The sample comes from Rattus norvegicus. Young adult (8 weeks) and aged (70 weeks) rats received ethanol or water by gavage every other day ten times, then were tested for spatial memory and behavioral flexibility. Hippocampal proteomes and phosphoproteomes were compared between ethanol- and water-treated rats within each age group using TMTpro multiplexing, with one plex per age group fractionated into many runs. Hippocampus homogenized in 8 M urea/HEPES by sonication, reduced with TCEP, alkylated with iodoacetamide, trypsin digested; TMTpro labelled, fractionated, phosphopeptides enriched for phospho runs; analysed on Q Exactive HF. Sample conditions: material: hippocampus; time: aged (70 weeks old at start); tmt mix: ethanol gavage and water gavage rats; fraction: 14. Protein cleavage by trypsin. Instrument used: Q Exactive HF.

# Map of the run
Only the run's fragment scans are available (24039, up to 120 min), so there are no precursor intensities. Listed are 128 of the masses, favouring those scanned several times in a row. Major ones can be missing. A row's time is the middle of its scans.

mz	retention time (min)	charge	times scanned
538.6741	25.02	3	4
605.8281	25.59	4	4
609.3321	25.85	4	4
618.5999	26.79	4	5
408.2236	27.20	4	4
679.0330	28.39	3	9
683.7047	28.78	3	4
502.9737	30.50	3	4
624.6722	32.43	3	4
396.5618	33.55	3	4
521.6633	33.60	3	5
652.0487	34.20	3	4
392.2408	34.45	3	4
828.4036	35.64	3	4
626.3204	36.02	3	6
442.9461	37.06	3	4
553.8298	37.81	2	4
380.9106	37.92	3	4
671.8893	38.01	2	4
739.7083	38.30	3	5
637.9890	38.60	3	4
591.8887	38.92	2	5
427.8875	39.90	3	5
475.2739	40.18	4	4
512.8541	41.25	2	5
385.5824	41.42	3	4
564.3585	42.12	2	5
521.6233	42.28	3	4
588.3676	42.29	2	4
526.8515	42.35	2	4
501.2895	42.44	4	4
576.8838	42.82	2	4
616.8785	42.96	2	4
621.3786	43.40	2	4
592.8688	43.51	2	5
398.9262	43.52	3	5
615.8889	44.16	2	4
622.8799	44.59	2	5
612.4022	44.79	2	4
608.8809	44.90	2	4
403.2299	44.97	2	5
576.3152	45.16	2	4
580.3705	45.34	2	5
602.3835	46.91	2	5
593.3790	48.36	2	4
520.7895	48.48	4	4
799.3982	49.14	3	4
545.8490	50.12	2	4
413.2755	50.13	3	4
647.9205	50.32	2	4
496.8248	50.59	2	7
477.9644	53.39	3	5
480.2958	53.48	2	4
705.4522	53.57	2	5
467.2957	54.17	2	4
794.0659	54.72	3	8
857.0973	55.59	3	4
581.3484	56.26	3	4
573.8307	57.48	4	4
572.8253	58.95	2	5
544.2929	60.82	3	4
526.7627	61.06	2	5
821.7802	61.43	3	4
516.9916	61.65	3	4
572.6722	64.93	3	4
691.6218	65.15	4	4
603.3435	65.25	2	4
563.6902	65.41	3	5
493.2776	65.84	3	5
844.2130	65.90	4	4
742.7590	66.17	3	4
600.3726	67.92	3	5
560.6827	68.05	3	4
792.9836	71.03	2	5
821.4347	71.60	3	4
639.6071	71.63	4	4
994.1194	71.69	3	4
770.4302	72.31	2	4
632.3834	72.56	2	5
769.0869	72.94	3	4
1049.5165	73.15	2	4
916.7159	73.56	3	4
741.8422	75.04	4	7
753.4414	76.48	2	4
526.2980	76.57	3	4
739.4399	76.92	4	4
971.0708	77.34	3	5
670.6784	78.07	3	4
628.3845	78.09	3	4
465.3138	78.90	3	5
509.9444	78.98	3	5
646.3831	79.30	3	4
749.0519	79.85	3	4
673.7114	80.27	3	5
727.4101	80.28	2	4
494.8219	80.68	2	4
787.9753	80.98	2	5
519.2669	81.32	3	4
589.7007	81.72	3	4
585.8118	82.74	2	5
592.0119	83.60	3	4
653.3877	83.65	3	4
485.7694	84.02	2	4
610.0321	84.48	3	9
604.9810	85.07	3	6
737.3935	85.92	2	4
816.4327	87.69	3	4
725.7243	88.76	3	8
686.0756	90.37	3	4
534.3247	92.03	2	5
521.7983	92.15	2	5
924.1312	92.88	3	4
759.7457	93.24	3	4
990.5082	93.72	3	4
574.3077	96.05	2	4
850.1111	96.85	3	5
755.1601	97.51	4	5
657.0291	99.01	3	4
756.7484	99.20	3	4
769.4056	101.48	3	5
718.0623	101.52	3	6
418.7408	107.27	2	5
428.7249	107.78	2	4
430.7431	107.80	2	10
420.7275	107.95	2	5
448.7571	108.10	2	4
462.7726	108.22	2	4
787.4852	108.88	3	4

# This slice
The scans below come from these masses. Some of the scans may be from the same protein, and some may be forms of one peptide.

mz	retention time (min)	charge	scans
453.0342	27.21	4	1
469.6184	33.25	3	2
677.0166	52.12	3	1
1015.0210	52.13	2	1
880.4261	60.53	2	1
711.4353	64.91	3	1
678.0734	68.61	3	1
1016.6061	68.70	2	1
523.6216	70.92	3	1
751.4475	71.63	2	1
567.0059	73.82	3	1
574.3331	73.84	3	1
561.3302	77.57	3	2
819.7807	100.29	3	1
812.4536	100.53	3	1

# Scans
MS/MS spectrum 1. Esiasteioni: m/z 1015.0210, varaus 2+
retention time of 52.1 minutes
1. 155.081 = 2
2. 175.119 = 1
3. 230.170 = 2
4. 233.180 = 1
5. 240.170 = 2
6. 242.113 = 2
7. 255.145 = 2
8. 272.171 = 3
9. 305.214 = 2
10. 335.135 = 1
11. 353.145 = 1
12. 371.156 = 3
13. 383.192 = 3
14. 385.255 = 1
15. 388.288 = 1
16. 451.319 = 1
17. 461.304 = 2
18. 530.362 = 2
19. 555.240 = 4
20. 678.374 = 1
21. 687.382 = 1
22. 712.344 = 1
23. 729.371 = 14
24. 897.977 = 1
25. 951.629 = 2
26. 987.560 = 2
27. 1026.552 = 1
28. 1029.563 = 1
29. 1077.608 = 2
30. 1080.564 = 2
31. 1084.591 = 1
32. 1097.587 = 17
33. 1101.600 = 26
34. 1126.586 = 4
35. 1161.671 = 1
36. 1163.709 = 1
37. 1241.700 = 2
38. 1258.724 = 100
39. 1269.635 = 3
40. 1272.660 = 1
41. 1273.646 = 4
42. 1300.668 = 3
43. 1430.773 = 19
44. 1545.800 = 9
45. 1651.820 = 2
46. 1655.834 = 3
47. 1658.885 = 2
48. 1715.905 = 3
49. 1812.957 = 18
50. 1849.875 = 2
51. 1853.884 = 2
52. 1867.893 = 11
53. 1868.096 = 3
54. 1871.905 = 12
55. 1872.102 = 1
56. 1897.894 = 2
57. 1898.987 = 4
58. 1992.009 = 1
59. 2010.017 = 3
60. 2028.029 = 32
Top hit: [Acetyl]-SSPGIDGDPK[TMTpro]PSC[Carbamidomethyl]LPR (almost certain, 99%)
Peaks accounted for:
155.081 → internal PG
175.119 → y1
242.113 → internal SPG
255.145 → y2-NH3
272.171 → y2
305.214 → tag ion
353.145 → b4-H2O
371.156 → b4
383.192 → internal PGID
385.255 → y3
530.362 → internal PK[TMTpro]
555.240 → internal PGIDGD
678.374 → y9-H2O(2+)
687.382 → y9(2+)
712.344 → y6-NH3
729.371 → y6
897.977 → y14-H2O(2+)
987.560 → internal PK[TMTpro]PSC[Carbamidomethyl]L
1161.671 → y7
1241.700 → y8-NH3
1258.724 → y8
1300.668 → b10
1430.773 → y10
1545.800 → y11
1658.885 → y12
1715.905 → y13
1812.957 → y14

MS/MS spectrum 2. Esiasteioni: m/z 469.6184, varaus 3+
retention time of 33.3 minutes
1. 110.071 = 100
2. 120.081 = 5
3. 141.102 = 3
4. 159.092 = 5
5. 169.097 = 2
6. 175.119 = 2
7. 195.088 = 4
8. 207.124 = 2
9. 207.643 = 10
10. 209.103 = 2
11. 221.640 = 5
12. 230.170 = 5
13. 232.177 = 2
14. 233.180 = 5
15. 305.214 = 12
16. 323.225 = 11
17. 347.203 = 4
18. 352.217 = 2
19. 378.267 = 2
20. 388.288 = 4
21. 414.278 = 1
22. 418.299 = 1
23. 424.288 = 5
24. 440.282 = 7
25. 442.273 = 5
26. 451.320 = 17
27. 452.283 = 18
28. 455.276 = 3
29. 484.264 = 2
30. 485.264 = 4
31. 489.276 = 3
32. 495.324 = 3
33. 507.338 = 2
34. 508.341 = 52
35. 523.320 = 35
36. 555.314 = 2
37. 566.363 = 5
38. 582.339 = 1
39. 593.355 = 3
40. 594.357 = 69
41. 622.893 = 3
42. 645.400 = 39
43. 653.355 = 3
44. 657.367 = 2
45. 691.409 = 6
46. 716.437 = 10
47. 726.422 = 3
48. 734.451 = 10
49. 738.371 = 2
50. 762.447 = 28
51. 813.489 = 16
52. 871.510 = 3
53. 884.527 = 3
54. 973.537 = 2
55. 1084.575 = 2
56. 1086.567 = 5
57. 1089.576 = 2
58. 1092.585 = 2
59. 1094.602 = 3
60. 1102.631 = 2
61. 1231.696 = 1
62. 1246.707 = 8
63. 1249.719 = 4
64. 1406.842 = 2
Top hit: [TMTpro]-FAAPAHGK[TMTpro] (almost certain, 99%)
Peaks accounted for:
110.071 → immonium H
120.081 → immonium F
141.102 → internal AP-CO
169.097 → internal AP
195.088 → internal HG
209.103 → internal AH
305.214 → tag ion
424.288 → a1
451.320 → y1
452.283 → b1
495.324 → a2
508.341 → y2
523.320 → b2
566.363 → a3
594.357 → b3
645.400 → y3
691.409 → b4
716.437 → y4
734.451 → a5
762.447 → b5
813.489 → y5
884.527 → y6
1406.842 → parent

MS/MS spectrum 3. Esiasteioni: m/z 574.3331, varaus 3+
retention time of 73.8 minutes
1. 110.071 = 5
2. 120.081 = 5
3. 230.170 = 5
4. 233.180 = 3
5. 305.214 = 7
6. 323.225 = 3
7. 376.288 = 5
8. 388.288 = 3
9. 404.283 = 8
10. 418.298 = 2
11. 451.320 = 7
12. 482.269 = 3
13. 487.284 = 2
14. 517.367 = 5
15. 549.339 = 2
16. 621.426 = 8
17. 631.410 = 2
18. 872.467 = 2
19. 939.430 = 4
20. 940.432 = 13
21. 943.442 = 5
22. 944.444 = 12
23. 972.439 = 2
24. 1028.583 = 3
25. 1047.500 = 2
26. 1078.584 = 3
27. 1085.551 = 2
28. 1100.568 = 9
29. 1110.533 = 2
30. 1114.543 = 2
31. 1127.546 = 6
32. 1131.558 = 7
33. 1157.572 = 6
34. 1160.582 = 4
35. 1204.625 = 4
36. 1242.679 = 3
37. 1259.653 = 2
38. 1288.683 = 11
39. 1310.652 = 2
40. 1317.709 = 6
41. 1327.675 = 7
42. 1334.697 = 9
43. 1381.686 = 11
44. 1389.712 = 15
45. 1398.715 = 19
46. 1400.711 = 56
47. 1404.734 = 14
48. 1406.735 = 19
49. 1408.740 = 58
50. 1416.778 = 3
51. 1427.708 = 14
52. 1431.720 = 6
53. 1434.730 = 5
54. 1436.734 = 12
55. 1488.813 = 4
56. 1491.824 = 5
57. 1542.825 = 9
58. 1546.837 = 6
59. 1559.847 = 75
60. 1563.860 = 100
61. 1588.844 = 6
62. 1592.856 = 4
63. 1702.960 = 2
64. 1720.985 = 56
Top hit: [TMTpro]-VINAFNDGLK[TMTpro] plus a sodium ion in place of a proton (+21.982 Da), site not determined (about even, 40%)
Peaks accounted for:
120.081 → immonium F
305.214 → tag ion
376.288 → a1
404.283 → b1
451.320 → y1
517.367 → b2
621.426 → y3
631.410 → b3
1100.568 → b7
1204.625 → y8
1317.709 → y9
1720.985 → parent

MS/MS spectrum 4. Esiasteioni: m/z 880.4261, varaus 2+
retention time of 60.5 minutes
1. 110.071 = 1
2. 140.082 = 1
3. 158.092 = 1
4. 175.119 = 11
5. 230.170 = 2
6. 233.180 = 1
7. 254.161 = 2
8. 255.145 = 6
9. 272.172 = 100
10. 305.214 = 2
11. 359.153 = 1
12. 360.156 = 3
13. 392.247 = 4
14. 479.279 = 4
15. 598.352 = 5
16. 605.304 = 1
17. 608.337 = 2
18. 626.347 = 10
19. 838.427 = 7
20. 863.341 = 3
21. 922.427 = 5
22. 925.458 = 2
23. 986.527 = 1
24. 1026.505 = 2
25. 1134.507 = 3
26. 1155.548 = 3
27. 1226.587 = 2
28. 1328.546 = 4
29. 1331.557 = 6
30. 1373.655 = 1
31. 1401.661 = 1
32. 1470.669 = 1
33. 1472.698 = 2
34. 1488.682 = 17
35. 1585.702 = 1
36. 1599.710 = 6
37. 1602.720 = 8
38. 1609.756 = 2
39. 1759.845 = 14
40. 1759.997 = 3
Top hit: [TMTpro]-SSFPDSTEAFDPR (almost certain, 99%)
Peaks accounted for:
158.092 → y1-NH3
175.119 → y1
254.161 → y2-H2O
255.145 → y2-NH3
272.172 → y2
305.214 → tag ion
360.156 → internal FPD
392.247 → b1
479.279 → b2
598.352 → a3
605.304 → y5
608.337 → b3-H2O
626.347 → b3
838.427 → b5
922.427 → y8
925.458 → b6
1026.505 → b7
1134.507 → y10
1155.548 → b8
1226.587 → b9
1373.655 → b10
1470.669 → b11-H2O
1488.682 → b11
1759.845 → parent

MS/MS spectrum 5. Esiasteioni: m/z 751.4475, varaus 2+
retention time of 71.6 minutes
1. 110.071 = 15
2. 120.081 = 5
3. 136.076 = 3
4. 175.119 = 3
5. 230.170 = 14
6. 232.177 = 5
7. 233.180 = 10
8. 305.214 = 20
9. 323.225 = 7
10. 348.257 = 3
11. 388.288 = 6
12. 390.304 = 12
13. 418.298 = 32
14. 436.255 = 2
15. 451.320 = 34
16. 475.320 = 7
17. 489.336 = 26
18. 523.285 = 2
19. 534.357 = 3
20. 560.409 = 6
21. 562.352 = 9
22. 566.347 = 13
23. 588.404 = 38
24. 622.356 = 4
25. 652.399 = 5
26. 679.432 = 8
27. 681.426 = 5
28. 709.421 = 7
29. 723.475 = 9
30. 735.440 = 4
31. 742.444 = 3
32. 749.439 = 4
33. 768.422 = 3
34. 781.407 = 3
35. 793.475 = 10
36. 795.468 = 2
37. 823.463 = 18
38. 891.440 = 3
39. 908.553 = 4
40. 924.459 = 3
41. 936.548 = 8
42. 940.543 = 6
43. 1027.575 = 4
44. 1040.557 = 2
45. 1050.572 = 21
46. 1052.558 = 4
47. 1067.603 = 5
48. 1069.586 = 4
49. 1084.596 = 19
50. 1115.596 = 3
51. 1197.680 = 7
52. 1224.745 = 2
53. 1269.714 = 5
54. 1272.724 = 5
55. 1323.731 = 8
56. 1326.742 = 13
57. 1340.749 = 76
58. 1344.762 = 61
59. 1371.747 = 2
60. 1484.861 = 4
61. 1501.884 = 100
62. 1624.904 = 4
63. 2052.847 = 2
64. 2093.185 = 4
Top hit: [TMTpro]-LGSFNLDK[TMTpro] (almost certain, 99%)
Peaks accounted for:
120.081 → immonium F
305.214 → tag ion
390.304 → a1
418.298 → b1
451.320 → y1
475.320 → b2
534.357 → a3
562.352 → b3
566.347 → y2
679.432 → y3
681.426 → a4
709.421 → b4
742.444 → parent-H2O(2+)
793.475 → y4
795.468 → a5
823.463 → b5
908.553 → a6
936.548 → b6
940.543 → y5
1027.575 → y6
1084.596 → y7
1501.884 → parent

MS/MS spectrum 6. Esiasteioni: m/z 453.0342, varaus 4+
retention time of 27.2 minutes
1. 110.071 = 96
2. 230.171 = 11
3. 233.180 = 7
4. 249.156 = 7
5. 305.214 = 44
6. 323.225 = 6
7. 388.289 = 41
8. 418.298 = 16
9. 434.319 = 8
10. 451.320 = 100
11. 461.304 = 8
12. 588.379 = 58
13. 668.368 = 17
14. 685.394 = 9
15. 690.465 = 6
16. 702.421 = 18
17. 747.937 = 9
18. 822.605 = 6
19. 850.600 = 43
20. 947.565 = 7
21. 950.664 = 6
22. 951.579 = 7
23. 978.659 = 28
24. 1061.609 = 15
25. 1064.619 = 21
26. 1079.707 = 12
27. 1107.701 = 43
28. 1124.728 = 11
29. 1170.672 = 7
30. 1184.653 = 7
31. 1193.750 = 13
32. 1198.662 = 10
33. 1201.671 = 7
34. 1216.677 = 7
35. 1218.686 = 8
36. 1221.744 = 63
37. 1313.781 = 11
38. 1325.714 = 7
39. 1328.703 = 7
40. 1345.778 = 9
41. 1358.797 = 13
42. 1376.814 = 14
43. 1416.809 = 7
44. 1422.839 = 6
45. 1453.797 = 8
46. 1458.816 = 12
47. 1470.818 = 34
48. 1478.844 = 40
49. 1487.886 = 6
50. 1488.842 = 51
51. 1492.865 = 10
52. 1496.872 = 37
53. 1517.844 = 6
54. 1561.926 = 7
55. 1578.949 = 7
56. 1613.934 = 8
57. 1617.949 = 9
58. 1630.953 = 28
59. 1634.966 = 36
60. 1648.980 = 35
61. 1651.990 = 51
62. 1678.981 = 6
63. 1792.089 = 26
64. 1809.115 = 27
Top hit: [TMTpro]-LK[TMTpro]QENHK[TMTpro] (almost certain, 99%)
Peaks accounted for:
110.071 → immonium H
305.214 → tag ion
418.298 → b1
451.320 → y1
588.379 → y2
685.394 → y3-NH3
702.421 → y3
822.605 → a2
850.600 → b2
950.664 → a3
978.659 → b3
1079.707 → a4
1107.701 → b4
1193.750 → a5
1221.744 → b5
1358.797 → b6
1809.115 → parent

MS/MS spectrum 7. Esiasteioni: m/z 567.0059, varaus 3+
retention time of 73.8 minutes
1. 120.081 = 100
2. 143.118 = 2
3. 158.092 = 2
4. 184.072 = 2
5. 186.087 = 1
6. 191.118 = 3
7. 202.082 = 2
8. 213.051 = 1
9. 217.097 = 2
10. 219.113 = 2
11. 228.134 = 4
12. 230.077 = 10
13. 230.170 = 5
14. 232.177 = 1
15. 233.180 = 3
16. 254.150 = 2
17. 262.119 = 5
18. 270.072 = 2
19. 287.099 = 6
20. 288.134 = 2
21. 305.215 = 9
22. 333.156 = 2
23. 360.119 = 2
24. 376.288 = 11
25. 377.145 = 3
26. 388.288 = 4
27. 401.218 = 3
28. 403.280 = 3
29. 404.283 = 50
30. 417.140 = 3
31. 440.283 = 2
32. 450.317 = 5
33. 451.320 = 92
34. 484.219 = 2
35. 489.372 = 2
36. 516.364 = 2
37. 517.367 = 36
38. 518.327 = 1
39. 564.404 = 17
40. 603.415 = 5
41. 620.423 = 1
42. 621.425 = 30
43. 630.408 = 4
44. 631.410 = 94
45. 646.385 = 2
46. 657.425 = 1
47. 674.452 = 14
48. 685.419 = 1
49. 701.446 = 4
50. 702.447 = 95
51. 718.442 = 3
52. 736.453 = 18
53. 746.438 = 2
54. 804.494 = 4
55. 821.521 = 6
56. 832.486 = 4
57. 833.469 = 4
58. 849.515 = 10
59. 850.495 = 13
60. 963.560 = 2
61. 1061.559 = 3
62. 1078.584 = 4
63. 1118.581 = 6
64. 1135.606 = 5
Top hit: [TMTpro]-VINAFNDGLK[TMTpro] (almost certain, 99%)
Peaks accounted for:
120.081 → immonium F
158.092 → internal NA-CO
186.087 → internal NA
191.118 → internal AF-CO
202.082 → internal ND-CO
219.113 → internal AF
228.134 → internal IN
230.077 → internal ND
262.119 → internal FN
287.099 → internal NDG
305.215 → tag ion
333.156 → internal NAF
376.288 → a1
377.145 → internal FND
404.283 → b1
451.320 → y1
489.372 → a2
517.367 → b2
564.404 → y2
603.415 → a3
621.425 → y3
631.410 → b3
674.452 → a4
685.419 → b4-NH3
702.447 → b4
718.442 → y4-H2O
736.453 → y4
821.521 → a5
832.486 → b5-NH3
833.469 → y5-NH3
849.515 → b5
850.495 → y5
963.560 → b6
1061.559 → b7-NH3
1078.584 → b7
1118.581 → b8-NH3
1135.606 → b8

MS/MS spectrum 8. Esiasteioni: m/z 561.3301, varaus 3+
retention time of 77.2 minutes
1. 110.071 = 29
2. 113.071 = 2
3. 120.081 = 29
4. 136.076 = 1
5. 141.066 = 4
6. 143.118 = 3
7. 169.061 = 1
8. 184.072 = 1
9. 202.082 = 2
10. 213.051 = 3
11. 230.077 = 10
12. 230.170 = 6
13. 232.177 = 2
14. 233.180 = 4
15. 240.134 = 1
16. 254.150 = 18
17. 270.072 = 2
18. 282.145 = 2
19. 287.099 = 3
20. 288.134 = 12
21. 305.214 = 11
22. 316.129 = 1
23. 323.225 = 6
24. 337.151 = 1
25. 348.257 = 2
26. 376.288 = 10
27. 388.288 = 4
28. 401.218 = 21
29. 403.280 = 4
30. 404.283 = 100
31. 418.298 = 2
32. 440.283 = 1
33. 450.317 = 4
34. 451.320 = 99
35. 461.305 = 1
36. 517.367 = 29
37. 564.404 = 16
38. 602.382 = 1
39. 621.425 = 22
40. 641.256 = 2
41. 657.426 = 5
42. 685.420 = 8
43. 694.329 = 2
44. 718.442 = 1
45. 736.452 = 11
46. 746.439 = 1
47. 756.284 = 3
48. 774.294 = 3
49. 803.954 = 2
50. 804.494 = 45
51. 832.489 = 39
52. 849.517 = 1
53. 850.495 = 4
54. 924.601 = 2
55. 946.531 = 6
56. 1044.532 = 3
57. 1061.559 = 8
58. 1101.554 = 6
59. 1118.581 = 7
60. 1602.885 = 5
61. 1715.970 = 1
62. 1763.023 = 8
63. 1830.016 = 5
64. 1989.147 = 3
Relative to scan 7, this peptide measures about 17.03 Da lighter. The peaks in common include scan 7's b1, b2, y1, y2, y3, y4 and y5. Shifted by that mass: that scan's b4 to 685.420, b5 to 832.489, b6 to 946.531, b7 to 1061.559, b8 to 1118.581.
Top hit: [TMTpro]-VIN[Ammonia-loss]AFNDGLK[TMTpro] (more likely than not, 75%)
Peaks accounted for:
120.081 → immonium F
141.066 → internal N[Ammonia-loss]A-CO
169.061 → internal N[Ammonia-loss]A
202.082 → internal ND-CO
230.077 → internal ND
282.145 → internal IN[Ammonia-loss]A
287.099 → internal NDG
305.214 → tag ion
316.129 → internal N[Ammonia-loss]AF
376.288 → a1
404.283 → b1
451.320 → y1
517.367 → b2
564.404 → y2
621.425 → y3
657.426 → a4
685.420 → b4
718.442 → y4-H2O
736.452 → y4
804.494 → a5
832.489 → b5
850.495 → y5
946.531 → b6
1044.532 → b7-NH3
1061.559 → b7
1101.554 → b8-NH3
1118.581 → b8

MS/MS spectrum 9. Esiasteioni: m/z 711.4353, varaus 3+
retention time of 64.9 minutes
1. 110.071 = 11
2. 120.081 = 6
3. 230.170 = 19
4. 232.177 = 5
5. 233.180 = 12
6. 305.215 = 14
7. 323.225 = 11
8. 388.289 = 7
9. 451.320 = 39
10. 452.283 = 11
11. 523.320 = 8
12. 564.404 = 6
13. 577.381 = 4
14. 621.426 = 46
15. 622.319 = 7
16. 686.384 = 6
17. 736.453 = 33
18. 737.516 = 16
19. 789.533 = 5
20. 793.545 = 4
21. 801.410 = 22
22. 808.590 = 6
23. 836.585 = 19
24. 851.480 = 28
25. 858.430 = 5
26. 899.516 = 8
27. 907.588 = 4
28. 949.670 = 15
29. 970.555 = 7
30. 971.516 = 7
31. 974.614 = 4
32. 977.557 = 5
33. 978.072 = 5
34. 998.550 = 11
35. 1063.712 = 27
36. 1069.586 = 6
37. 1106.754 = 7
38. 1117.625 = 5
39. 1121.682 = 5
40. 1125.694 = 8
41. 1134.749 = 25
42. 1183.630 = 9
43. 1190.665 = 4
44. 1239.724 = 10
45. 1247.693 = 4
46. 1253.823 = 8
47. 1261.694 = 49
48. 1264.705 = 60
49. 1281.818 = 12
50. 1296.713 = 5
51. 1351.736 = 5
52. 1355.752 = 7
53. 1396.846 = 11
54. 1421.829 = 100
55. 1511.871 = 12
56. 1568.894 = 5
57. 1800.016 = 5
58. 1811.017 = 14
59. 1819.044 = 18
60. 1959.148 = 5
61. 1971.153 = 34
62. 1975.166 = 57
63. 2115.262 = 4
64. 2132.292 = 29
Top hit: [TMTpro]-K[TMTpro]VINAFDDGLK[TMTpro] (almost certain, 99%)
Peaks accounted for:
120.081 → immonium F
305.215 → tag ion
451.320 → y1
564.404 → y2
621.426 → y3
736.453 → y4
737.516 → b1
808.590 → a2
836.585 → b2
851.480 → y5
949.670 → b3
998.550 → y6
1063.712 → b4
1069.586 → y7
1106.754 → a5
1134.749 → b5
1183.630 → y8
1253.823 → a6
1281.818 → b6
1296.713 → y9
1396.846 → b7
1511.871 → b8
1568.894 → b9
2132.292 → parent

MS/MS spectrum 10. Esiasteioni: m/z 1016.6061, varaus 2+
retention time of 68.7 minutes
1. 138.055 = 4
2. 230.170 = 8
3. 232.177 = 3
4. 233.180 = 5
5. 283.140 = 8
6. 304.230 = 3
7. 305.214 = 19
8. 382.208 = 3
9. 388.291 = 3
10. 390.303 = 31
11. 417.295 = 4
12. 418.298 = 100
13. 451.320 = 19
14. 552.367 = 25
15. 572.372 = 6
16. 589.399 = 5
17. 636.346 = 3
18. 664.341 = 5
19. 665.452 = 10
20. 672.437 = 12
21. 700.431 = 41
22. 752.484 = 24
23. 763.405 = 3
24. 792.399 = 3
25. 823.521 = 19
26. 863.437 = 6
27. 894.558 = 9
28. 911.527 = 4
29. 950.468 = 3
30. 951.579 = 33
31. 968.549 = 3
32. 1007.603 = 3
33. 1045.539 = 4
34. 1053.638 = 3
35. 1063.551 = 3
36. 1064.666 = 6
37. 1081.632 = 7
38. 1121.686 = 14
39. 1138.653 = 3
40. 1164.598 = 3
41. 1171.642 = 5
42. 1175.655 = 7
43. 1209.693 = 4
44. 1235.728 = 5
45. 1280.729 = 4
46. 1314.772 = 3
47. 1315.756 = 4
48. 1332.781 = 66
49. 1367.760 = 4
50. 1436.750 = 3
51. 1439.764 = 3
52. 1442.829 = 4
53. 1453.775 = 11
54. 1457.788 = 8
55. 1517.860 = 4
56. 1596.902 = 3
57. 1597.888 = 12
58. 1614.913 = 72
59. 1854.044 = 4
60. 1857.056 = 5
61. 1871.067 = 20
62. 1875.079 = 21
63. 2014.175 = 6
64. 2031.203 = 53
Top hit: [TMTpro]-LPGQPNGLGAASITK[TMTpro] (almost certain, 99%)
Peaks accounted for:
283.140 → internal PGQ
305.214 → tag ion
382.208 → internal PNGL
390.303 → a1
418.298 → b1
451.320 → y1
552.367 → y2
572.372 → b3
665.452 → y3
672.437 → a4
700.431 → b4
752.484 → y4
823.521 → y5
894.558 → y6
911.527 → b6
951.579 → y7
968.549 → b7
1007.603 → parent-H2O(2+)
1053.638 → a8
1064.666 → y8
1081.632 → b8
1121.686 → y9
1138.653 → b9
1209.693 → b10
1235.728 → y10
1280.729 → b11
1314.772 → y11-H2O
1315.756 → y11-NH3
1332.781 → y11
1367.760 → b12
1442.829 → y12-H2O
1517.860 → y13
1596.902 → y14-H2O
1597.888 → y14-NH3
1614.913 → y14

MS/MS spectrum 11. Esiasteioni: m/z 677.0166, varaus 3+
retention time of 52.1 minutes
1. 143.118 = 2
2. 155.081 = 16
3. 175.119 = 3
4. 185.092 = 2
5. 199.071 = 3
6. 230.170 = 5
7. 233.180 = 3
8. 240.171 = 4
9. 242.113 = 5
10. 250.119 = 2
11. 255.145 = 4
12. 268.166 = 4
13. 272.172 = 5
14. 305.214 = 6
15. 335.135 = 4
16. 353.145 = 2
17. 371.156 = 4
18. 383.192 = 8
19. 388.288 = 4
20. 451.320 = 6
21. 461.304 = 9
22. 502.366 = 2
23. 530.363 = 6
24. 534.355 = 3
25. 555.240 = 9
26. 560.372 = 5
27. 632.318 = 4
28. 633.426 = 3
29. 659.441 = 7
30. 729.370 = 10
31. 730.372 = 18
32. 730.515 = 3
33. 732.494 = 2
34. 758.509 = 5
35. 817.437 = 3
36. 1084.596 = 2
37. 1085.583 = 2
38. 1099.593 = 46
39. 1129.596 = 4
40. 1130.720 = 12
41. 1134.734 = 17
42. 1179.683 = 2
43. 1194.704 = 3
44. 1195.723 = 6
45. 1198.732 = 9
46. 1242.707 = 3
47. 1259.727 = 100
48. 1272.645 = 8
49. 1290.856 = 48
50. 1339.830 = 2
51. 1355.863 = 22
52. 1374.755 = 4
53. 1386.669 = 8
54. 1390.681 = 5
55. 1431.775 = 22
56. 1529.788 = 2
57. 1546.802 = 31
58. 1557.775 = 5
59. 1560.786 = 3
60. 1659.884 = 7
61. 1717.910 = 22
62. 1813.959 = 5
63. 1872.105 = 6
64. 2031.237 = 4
Same neutral mass as scan 1, in a different charge state and at about the same time. Shared peaks include scan 1's b4, y1, y2 and y6.
Top hit: [Acetyl]-SSPGIDGDPK[TMTpro]PSC[Carbamidomethyl]LPR (highly likely, 90%)
Peaks accounted for:
175.119 → y1
199.071 → b2-H2O
255.145 → y2-NH3
272.172 → y2
305.214 → tag ion
353.145 → b4-H2O
371.156 → b4
632.318 → y5
729.370 → y6

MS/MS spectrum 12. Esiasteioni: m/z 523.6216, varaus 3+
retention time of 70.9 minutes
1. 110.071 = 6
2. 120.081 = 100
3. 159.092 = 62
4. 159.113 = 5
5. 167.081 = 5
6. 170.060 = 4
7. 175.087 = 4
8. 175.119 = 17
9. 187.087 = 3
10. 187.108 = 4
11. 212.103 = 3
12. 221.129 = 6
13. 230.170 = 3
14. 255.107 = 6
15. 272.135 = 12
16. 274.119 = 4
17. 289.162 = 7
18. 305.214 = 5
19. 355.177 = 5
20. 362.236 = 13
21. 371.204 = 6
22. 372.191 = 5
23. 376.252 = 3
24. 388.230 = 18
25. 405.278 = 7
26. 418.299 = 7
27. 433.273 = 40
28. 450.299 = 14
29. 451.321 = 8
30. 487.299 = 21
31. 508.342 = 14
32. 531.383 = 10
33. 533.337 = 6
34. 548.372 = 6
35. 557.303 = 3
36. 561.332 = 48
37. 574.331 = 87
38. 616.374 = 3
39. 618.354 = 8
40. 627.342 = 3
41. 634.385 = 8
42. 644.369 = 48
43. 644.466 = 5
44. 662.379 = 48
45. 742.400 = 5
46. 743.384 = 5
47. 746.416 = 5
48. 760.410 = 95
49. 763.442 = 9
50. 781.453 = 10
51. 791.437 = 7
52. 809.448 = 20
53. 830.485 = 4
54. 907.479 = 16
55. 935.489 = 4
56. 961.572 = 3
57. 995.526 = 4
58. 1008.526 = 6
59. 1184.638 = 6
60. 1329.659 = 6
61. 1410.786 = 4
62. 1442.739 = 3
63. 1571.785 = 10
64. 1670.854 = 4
Top hit: [TMTpro]-GAQTFWSVVNR (almost certain, 99%)
Peaks accounted for:
120.081 → immonium F
159.092 → immonium W
159.113 → internal SV-CO
175.119 → y1
187.108 → internal SV
272.135 → y2-NH3
274.119 → internal WS
289.162 → y2
305.214 → tag ion
362.236 → b1
371.204 → y3-NH3
388.230 → y3
405.278 → a2
433.273 → b2
487.299 → y4
533.337 → a3
557.303 → y5-NH3
561.332 → b3
574.331 → y5
634.385 → a4
644.369 → b4-H2O
662.379 → b4
742.400 → y6-H2O
743.384 → y6-NH3
760.410 → y6
781.453 → a5
791.437 → b5-H2O
809.448 → b5
907.479 → y7
995.526 → b6
1008.526 → y8

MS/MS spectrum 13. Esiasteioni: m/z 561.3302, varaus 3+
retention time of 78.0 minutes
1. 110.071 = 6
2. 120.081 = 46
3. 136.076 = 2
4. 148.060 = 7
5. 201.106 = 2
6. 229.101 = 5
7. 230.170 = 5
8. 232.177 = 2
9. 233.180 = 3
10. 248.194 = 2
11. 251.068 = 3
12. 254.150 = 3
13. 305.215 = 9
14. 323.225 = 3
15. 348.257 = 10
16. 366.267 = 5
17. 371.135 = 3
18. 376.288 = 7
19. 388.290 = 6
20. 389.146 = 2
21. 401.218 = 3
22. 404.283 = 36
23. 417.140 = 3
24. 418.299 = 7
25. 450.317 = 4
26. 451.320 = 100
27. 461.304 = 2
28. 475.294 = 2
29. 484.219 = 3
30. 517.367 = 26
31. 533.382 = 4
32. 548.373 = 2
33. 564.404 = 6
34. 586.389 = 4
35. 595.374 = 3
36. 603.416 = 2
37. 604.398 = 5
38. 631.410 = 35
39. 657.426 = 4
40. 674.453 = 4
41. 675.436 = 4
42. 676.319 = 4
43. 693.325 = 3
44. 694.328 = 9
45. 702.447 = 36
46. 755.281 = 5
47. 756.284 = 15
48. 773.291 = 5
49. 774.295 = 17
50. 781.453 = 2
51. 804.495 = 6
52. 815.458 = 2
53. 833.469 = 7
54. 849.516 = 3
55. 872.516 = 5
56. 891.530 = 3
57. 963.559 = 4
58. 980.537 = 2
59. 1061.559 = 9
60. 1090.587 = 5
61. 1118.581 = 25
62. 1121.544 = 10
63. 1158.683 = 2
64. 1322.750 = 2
Top hit: [TMTpro]-VINAFN[Ammonia-loss]DGLK[TMTpro] (about even, 45%)
Peaks accounted for:
120.081 → immonium F
305.215 → tag ion
376.288 → a1
404.283 → b1
417.140 → internal FN[Ammonia-loss]DG
451.320 → y1
517.367 → b2
564.404 → y2
603.416 → a3
604.398 → y3-NH3
631.410 → b3
674.453 → a4
702.447 → b4
815.458 → y5-H2O
833.469 → y5
849.516 → b5
980.537 → y6
1061.559 → b7
1090.587 → a8
1118.581 → b8

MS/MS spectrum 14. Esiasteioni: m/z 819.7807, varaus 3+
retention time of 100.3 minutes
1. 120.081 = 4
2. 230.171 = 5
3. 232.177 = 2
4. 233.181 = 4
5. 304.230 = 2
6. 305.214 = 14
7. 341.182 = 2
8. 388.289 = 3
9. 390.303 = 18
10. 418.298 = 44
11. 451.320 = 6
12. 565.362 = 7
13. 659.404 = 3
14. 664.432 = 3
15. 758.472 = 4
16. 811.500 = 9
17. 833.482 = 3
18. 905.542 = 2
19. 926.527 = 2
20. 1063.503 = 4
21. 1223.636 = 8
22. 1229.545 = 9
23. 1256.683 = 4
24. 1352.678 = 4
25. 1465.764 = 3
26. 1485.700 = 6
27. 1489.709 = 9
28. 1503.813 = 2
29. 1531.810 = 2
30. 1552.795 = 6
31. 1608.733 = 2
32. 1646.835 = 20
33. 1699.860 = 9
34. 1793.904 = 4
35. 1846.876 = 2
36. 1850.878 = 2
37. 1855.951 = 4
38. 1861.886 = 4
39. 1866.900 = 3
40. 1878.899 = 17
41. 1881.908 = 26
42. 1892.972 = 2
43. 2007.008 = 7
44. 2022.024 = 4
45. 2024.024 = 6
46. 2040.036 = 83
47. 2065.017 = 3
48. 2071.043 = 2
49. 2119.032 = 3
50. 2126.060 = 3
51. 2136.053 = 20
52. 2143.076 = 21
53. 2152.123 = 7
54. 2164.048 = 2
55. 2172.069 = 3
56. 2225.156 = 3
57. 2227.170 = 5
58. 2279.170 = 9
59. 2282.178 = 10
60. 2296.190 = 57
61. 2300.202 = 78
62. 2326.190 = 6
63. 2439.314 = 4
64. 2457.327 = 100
Top hit: [TMTpro]-LPSGVFSLEFQDFVNK[TMTpro] with a sodium ion in place of a proton (+21.982 Da); the site is not settled (highly likely, 90%)
Peaks accounted for:
120.081 → immonium F
305.214 → tag ion
341.182 → internal PSGV
390.303 → a1
418.298 → b1
451.320 → y1
565.362 → y2
659.404 → b4
664.432 → y3
758.472 → b5
811.500 → y4
905.542 → b6
926.527 → y5
1256.683 → b9
1352.678 → y8
1465.764 → y9
1503.813 → a11
1531.810 → b11
1552.795 → y10
1646.835 → b12
1699.860 → y11
1793.904 → b13
1855.951 → y13
1892.972 → b14
2007.008 → b15
2022.024 → y15-H2O
2040.036 → y15
2457.327 → parent

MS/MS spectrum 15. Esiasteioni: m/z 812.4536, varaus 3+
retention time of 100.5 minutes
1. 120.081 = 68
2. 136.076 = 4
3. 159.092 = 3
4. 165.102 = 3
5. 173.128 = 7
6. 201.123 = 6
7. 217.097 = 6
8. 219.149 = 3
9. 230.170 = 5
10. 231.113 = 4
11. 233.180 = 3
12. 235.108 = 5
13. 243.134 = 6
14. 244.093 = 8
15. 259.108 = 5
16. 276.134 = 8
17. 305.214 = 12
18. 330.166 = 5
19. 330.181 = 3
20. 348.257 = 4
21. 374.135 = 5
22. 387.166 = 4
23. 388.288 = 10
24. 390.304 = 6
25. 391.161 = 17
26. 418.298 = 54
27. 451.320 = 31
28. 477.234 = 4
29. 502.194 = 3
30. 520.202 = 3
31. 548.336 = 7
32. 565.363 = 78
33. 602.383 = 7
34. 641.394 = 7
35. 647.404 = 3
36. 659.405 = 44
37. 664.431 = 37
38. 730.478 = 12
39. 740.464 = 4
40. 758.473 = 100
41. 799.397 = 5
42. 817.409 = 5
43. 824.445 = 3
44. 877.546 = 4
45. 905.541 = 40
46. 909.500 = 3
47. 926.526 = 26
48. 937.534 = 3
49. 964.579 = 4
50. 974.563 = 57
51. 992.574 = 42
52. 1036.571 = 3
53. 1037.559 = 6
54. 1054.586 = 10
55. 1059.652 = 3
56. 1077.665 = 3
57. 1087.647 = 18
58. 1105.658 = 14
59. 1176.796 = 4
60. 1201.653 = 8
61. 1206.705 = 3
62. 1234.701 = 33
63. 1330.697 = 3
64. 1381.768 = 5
Relative to scan 14, the neutral mass is about 21.98 Da lighter. Shared peaks include that scan's b1, b4, b5, b6, y1, y2, y3 and y5. Moved by the same mass: scan 14's b9 to 1234.701, y8 to 1330.697.
Top hit: [TMTpro]-LPSGVFSLEFQDFVNK[TMTpro] (almost certain, 99%)
Peaks accounted for:
120.081 → immonium F
173.128 → internal SL-CO
201.123 → internal SL
217.097 → internal FS-H2O
235.108 → internal FS
243.134 → internal LE
244.093 → internal QD
276.134 → internal FQ
305.214 → tag ion
330.166 → internal SLE
390.304 → a1
391.161 → internal FQD
418.298 → b1
451.320 → y1
477.234 → internal FSLE
520.202 → internal EFQD
548.336 → y2-NH3
565.363 → y2
602.383 → b3
641.394 → b4-H2O
647.404 → y3-NH3
659.405 → b4
664.431 → y3
730.478 → a5
740.464 → b5-H2O
758.473 → b5
877.546 → a6
905.541 → b6
909.500 → y5-NH3
926.526 → y5
964.579 → a7
974.563 → b7-H2O
992.574 → b7
1036.571 → y6-H2O
1037.559 → y6-NH3
1054.586 → y6
1077.665 → a8
1087.647 → b8-H2O
1105.658 → b8
1201.653 → y7
1206.705 → a9
1234.701 → b9
1330.697 → y8
1381.768 → b10

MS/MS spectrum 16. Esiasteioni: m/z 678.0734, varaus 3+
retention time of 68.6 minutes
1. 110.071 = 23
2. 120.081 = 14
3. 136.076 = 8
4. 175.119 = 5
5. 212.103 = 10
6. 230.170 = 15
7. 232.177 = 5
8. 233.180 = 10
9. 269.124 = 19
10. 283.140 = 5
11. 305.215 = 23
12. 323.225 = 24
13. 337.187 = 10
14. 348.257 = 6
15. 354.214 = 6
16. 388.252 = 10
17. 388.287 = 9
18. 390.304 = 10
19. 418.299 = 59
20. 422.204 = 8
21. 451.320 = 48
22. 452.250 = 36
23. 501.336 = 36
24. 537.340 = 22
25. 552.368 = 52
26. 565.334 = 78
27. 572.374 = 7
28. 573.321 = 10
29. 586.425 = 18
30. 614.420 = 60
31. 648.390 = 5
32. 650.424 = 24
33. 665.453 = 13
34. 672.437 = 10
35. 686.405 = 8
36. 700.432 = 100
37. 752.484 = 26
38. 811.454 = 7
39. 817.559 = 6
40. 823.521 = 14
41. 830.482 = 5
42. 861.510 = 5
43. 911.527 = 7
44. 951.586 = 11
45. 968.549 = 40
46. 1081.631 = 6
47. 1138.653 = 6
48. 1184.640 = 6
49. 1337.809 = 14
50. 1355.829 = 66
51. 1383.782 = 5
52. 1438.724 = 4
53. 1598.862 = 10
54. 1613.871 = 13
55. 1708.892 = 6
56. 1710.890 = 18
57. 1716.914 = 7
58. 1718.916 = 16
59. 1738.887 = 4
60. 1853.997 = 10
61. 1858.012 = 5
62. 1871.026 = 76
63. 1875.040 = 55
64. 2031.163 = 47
The same neutral mass as scan 10, in a different charge state and at about the same time. Shared peaks include that scan's b8, b9, y1, y2, y3, y4, y5 and y7.
Top hit: [TMTpro]-LPGQPNGLGAASITK[TMTpro] (almost certain, 99%)
Peaks accounted for:
269.124 → internal PNG
283.140 → internal PGQ
305.215 → tag ion
390.304 → a1
418.299 → b1
451.320 → y1
552.368 → y2
572.374 → b3
665.453 → y3
672.437 → a4
700.432 → b4
752.484 → y4
823.521 → y5
911.527 → b6
951.586 → y7
968.549 → b7
1081.631 → b8
1138.653 → b9

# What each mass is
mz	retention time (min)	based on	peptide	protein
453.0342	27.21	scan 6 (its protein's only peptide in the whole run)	[TMTpro]-LK[TMTpro]QENHK[TMTpro]	Rab11fip4 (rests on one peptide)
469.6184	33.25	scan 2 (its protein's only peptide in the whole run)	[TMTpro]-FAAPAHGK[TMTpro]	Rnf150 (rests on one peptide)
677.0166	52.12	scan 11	[Acetyl]-SSPGIDGDPK[TMTpro]PSC[Carbamidomethyl]LPR	Fbxl16
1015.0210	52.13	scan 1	[Acetyl]-SSPGIDGDPK[TMTpro]PSC[Carbamidomethyl]LPR	Fbxl16
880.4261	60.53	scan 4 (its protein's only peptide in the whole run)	[TMTpro]-SSFPDSTEAFDPR	Magi2 (rests on one peptide)
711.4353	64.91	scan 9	[TMTpro]-K[TMTpro]VINAFDDGLK[TMTpro]	Hbb (or a close relative)
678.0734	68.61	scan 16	[TMTpro]-LPGQPNGLGAASITK[TMTpro]	Fbxl16
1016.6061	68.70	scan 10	[TMTpro]-LPGQPNGLGAASITK[TMTpro]	Fbxl16
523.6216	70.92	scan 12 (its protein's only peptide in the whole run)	[TMTpro]-GAQTFWSVVNR	Hip1 (rests on one peptide)
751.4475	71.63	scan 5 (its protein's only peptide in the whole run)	[TMTpro]-LGSFNLDK[TMTpro]	Xrcc4 (rests on one peptide)
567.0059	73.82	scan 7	[TMTpro]-VINAFNDGLK[TMTpro]	Hbb (or a close relative)
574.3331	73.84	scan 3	[TMTpro]-VINAFNDGLK[TMTpro], carrying a sodium ion in place of a proton (+21.982 Da) at an undetermined site (only a guess)	Hbb (or a close relative), if the peptide is right
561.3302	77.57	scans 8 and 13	[TMTpro]-VIN[Ammonia-loss]AFNDGLK[TMTpro] (uncertain)	Hbb (or a close relative), if the peptide is right
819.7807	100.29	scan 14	[TMTpro]-LPSGVFSLEFQDFVNK[TMTpro] with a sodium ion in place of a proton (+21.982 Da) (unlocalised)	Map2k1
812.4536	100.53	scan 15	[TMTpro]-LPSGVFSLEFQDFVNK[TMTpro]	Map2k1

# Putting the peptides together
- Scans 1, 10, 11 and 16: 2 peptides of F-box/LRR-repeat protein 16 (Fbxl16, Q5MJ12). These scans cover residues 2-17 and 23-37 of its 479 residues.
- Scans 7 and 9: 2 peptides of Hemoglobin subunit beta-1 (Hbb, P02091). These scans cover residues 67-77 of its 147 residues. Each could also come from a close relative. Scans 3, 8 and 13 may belong here too.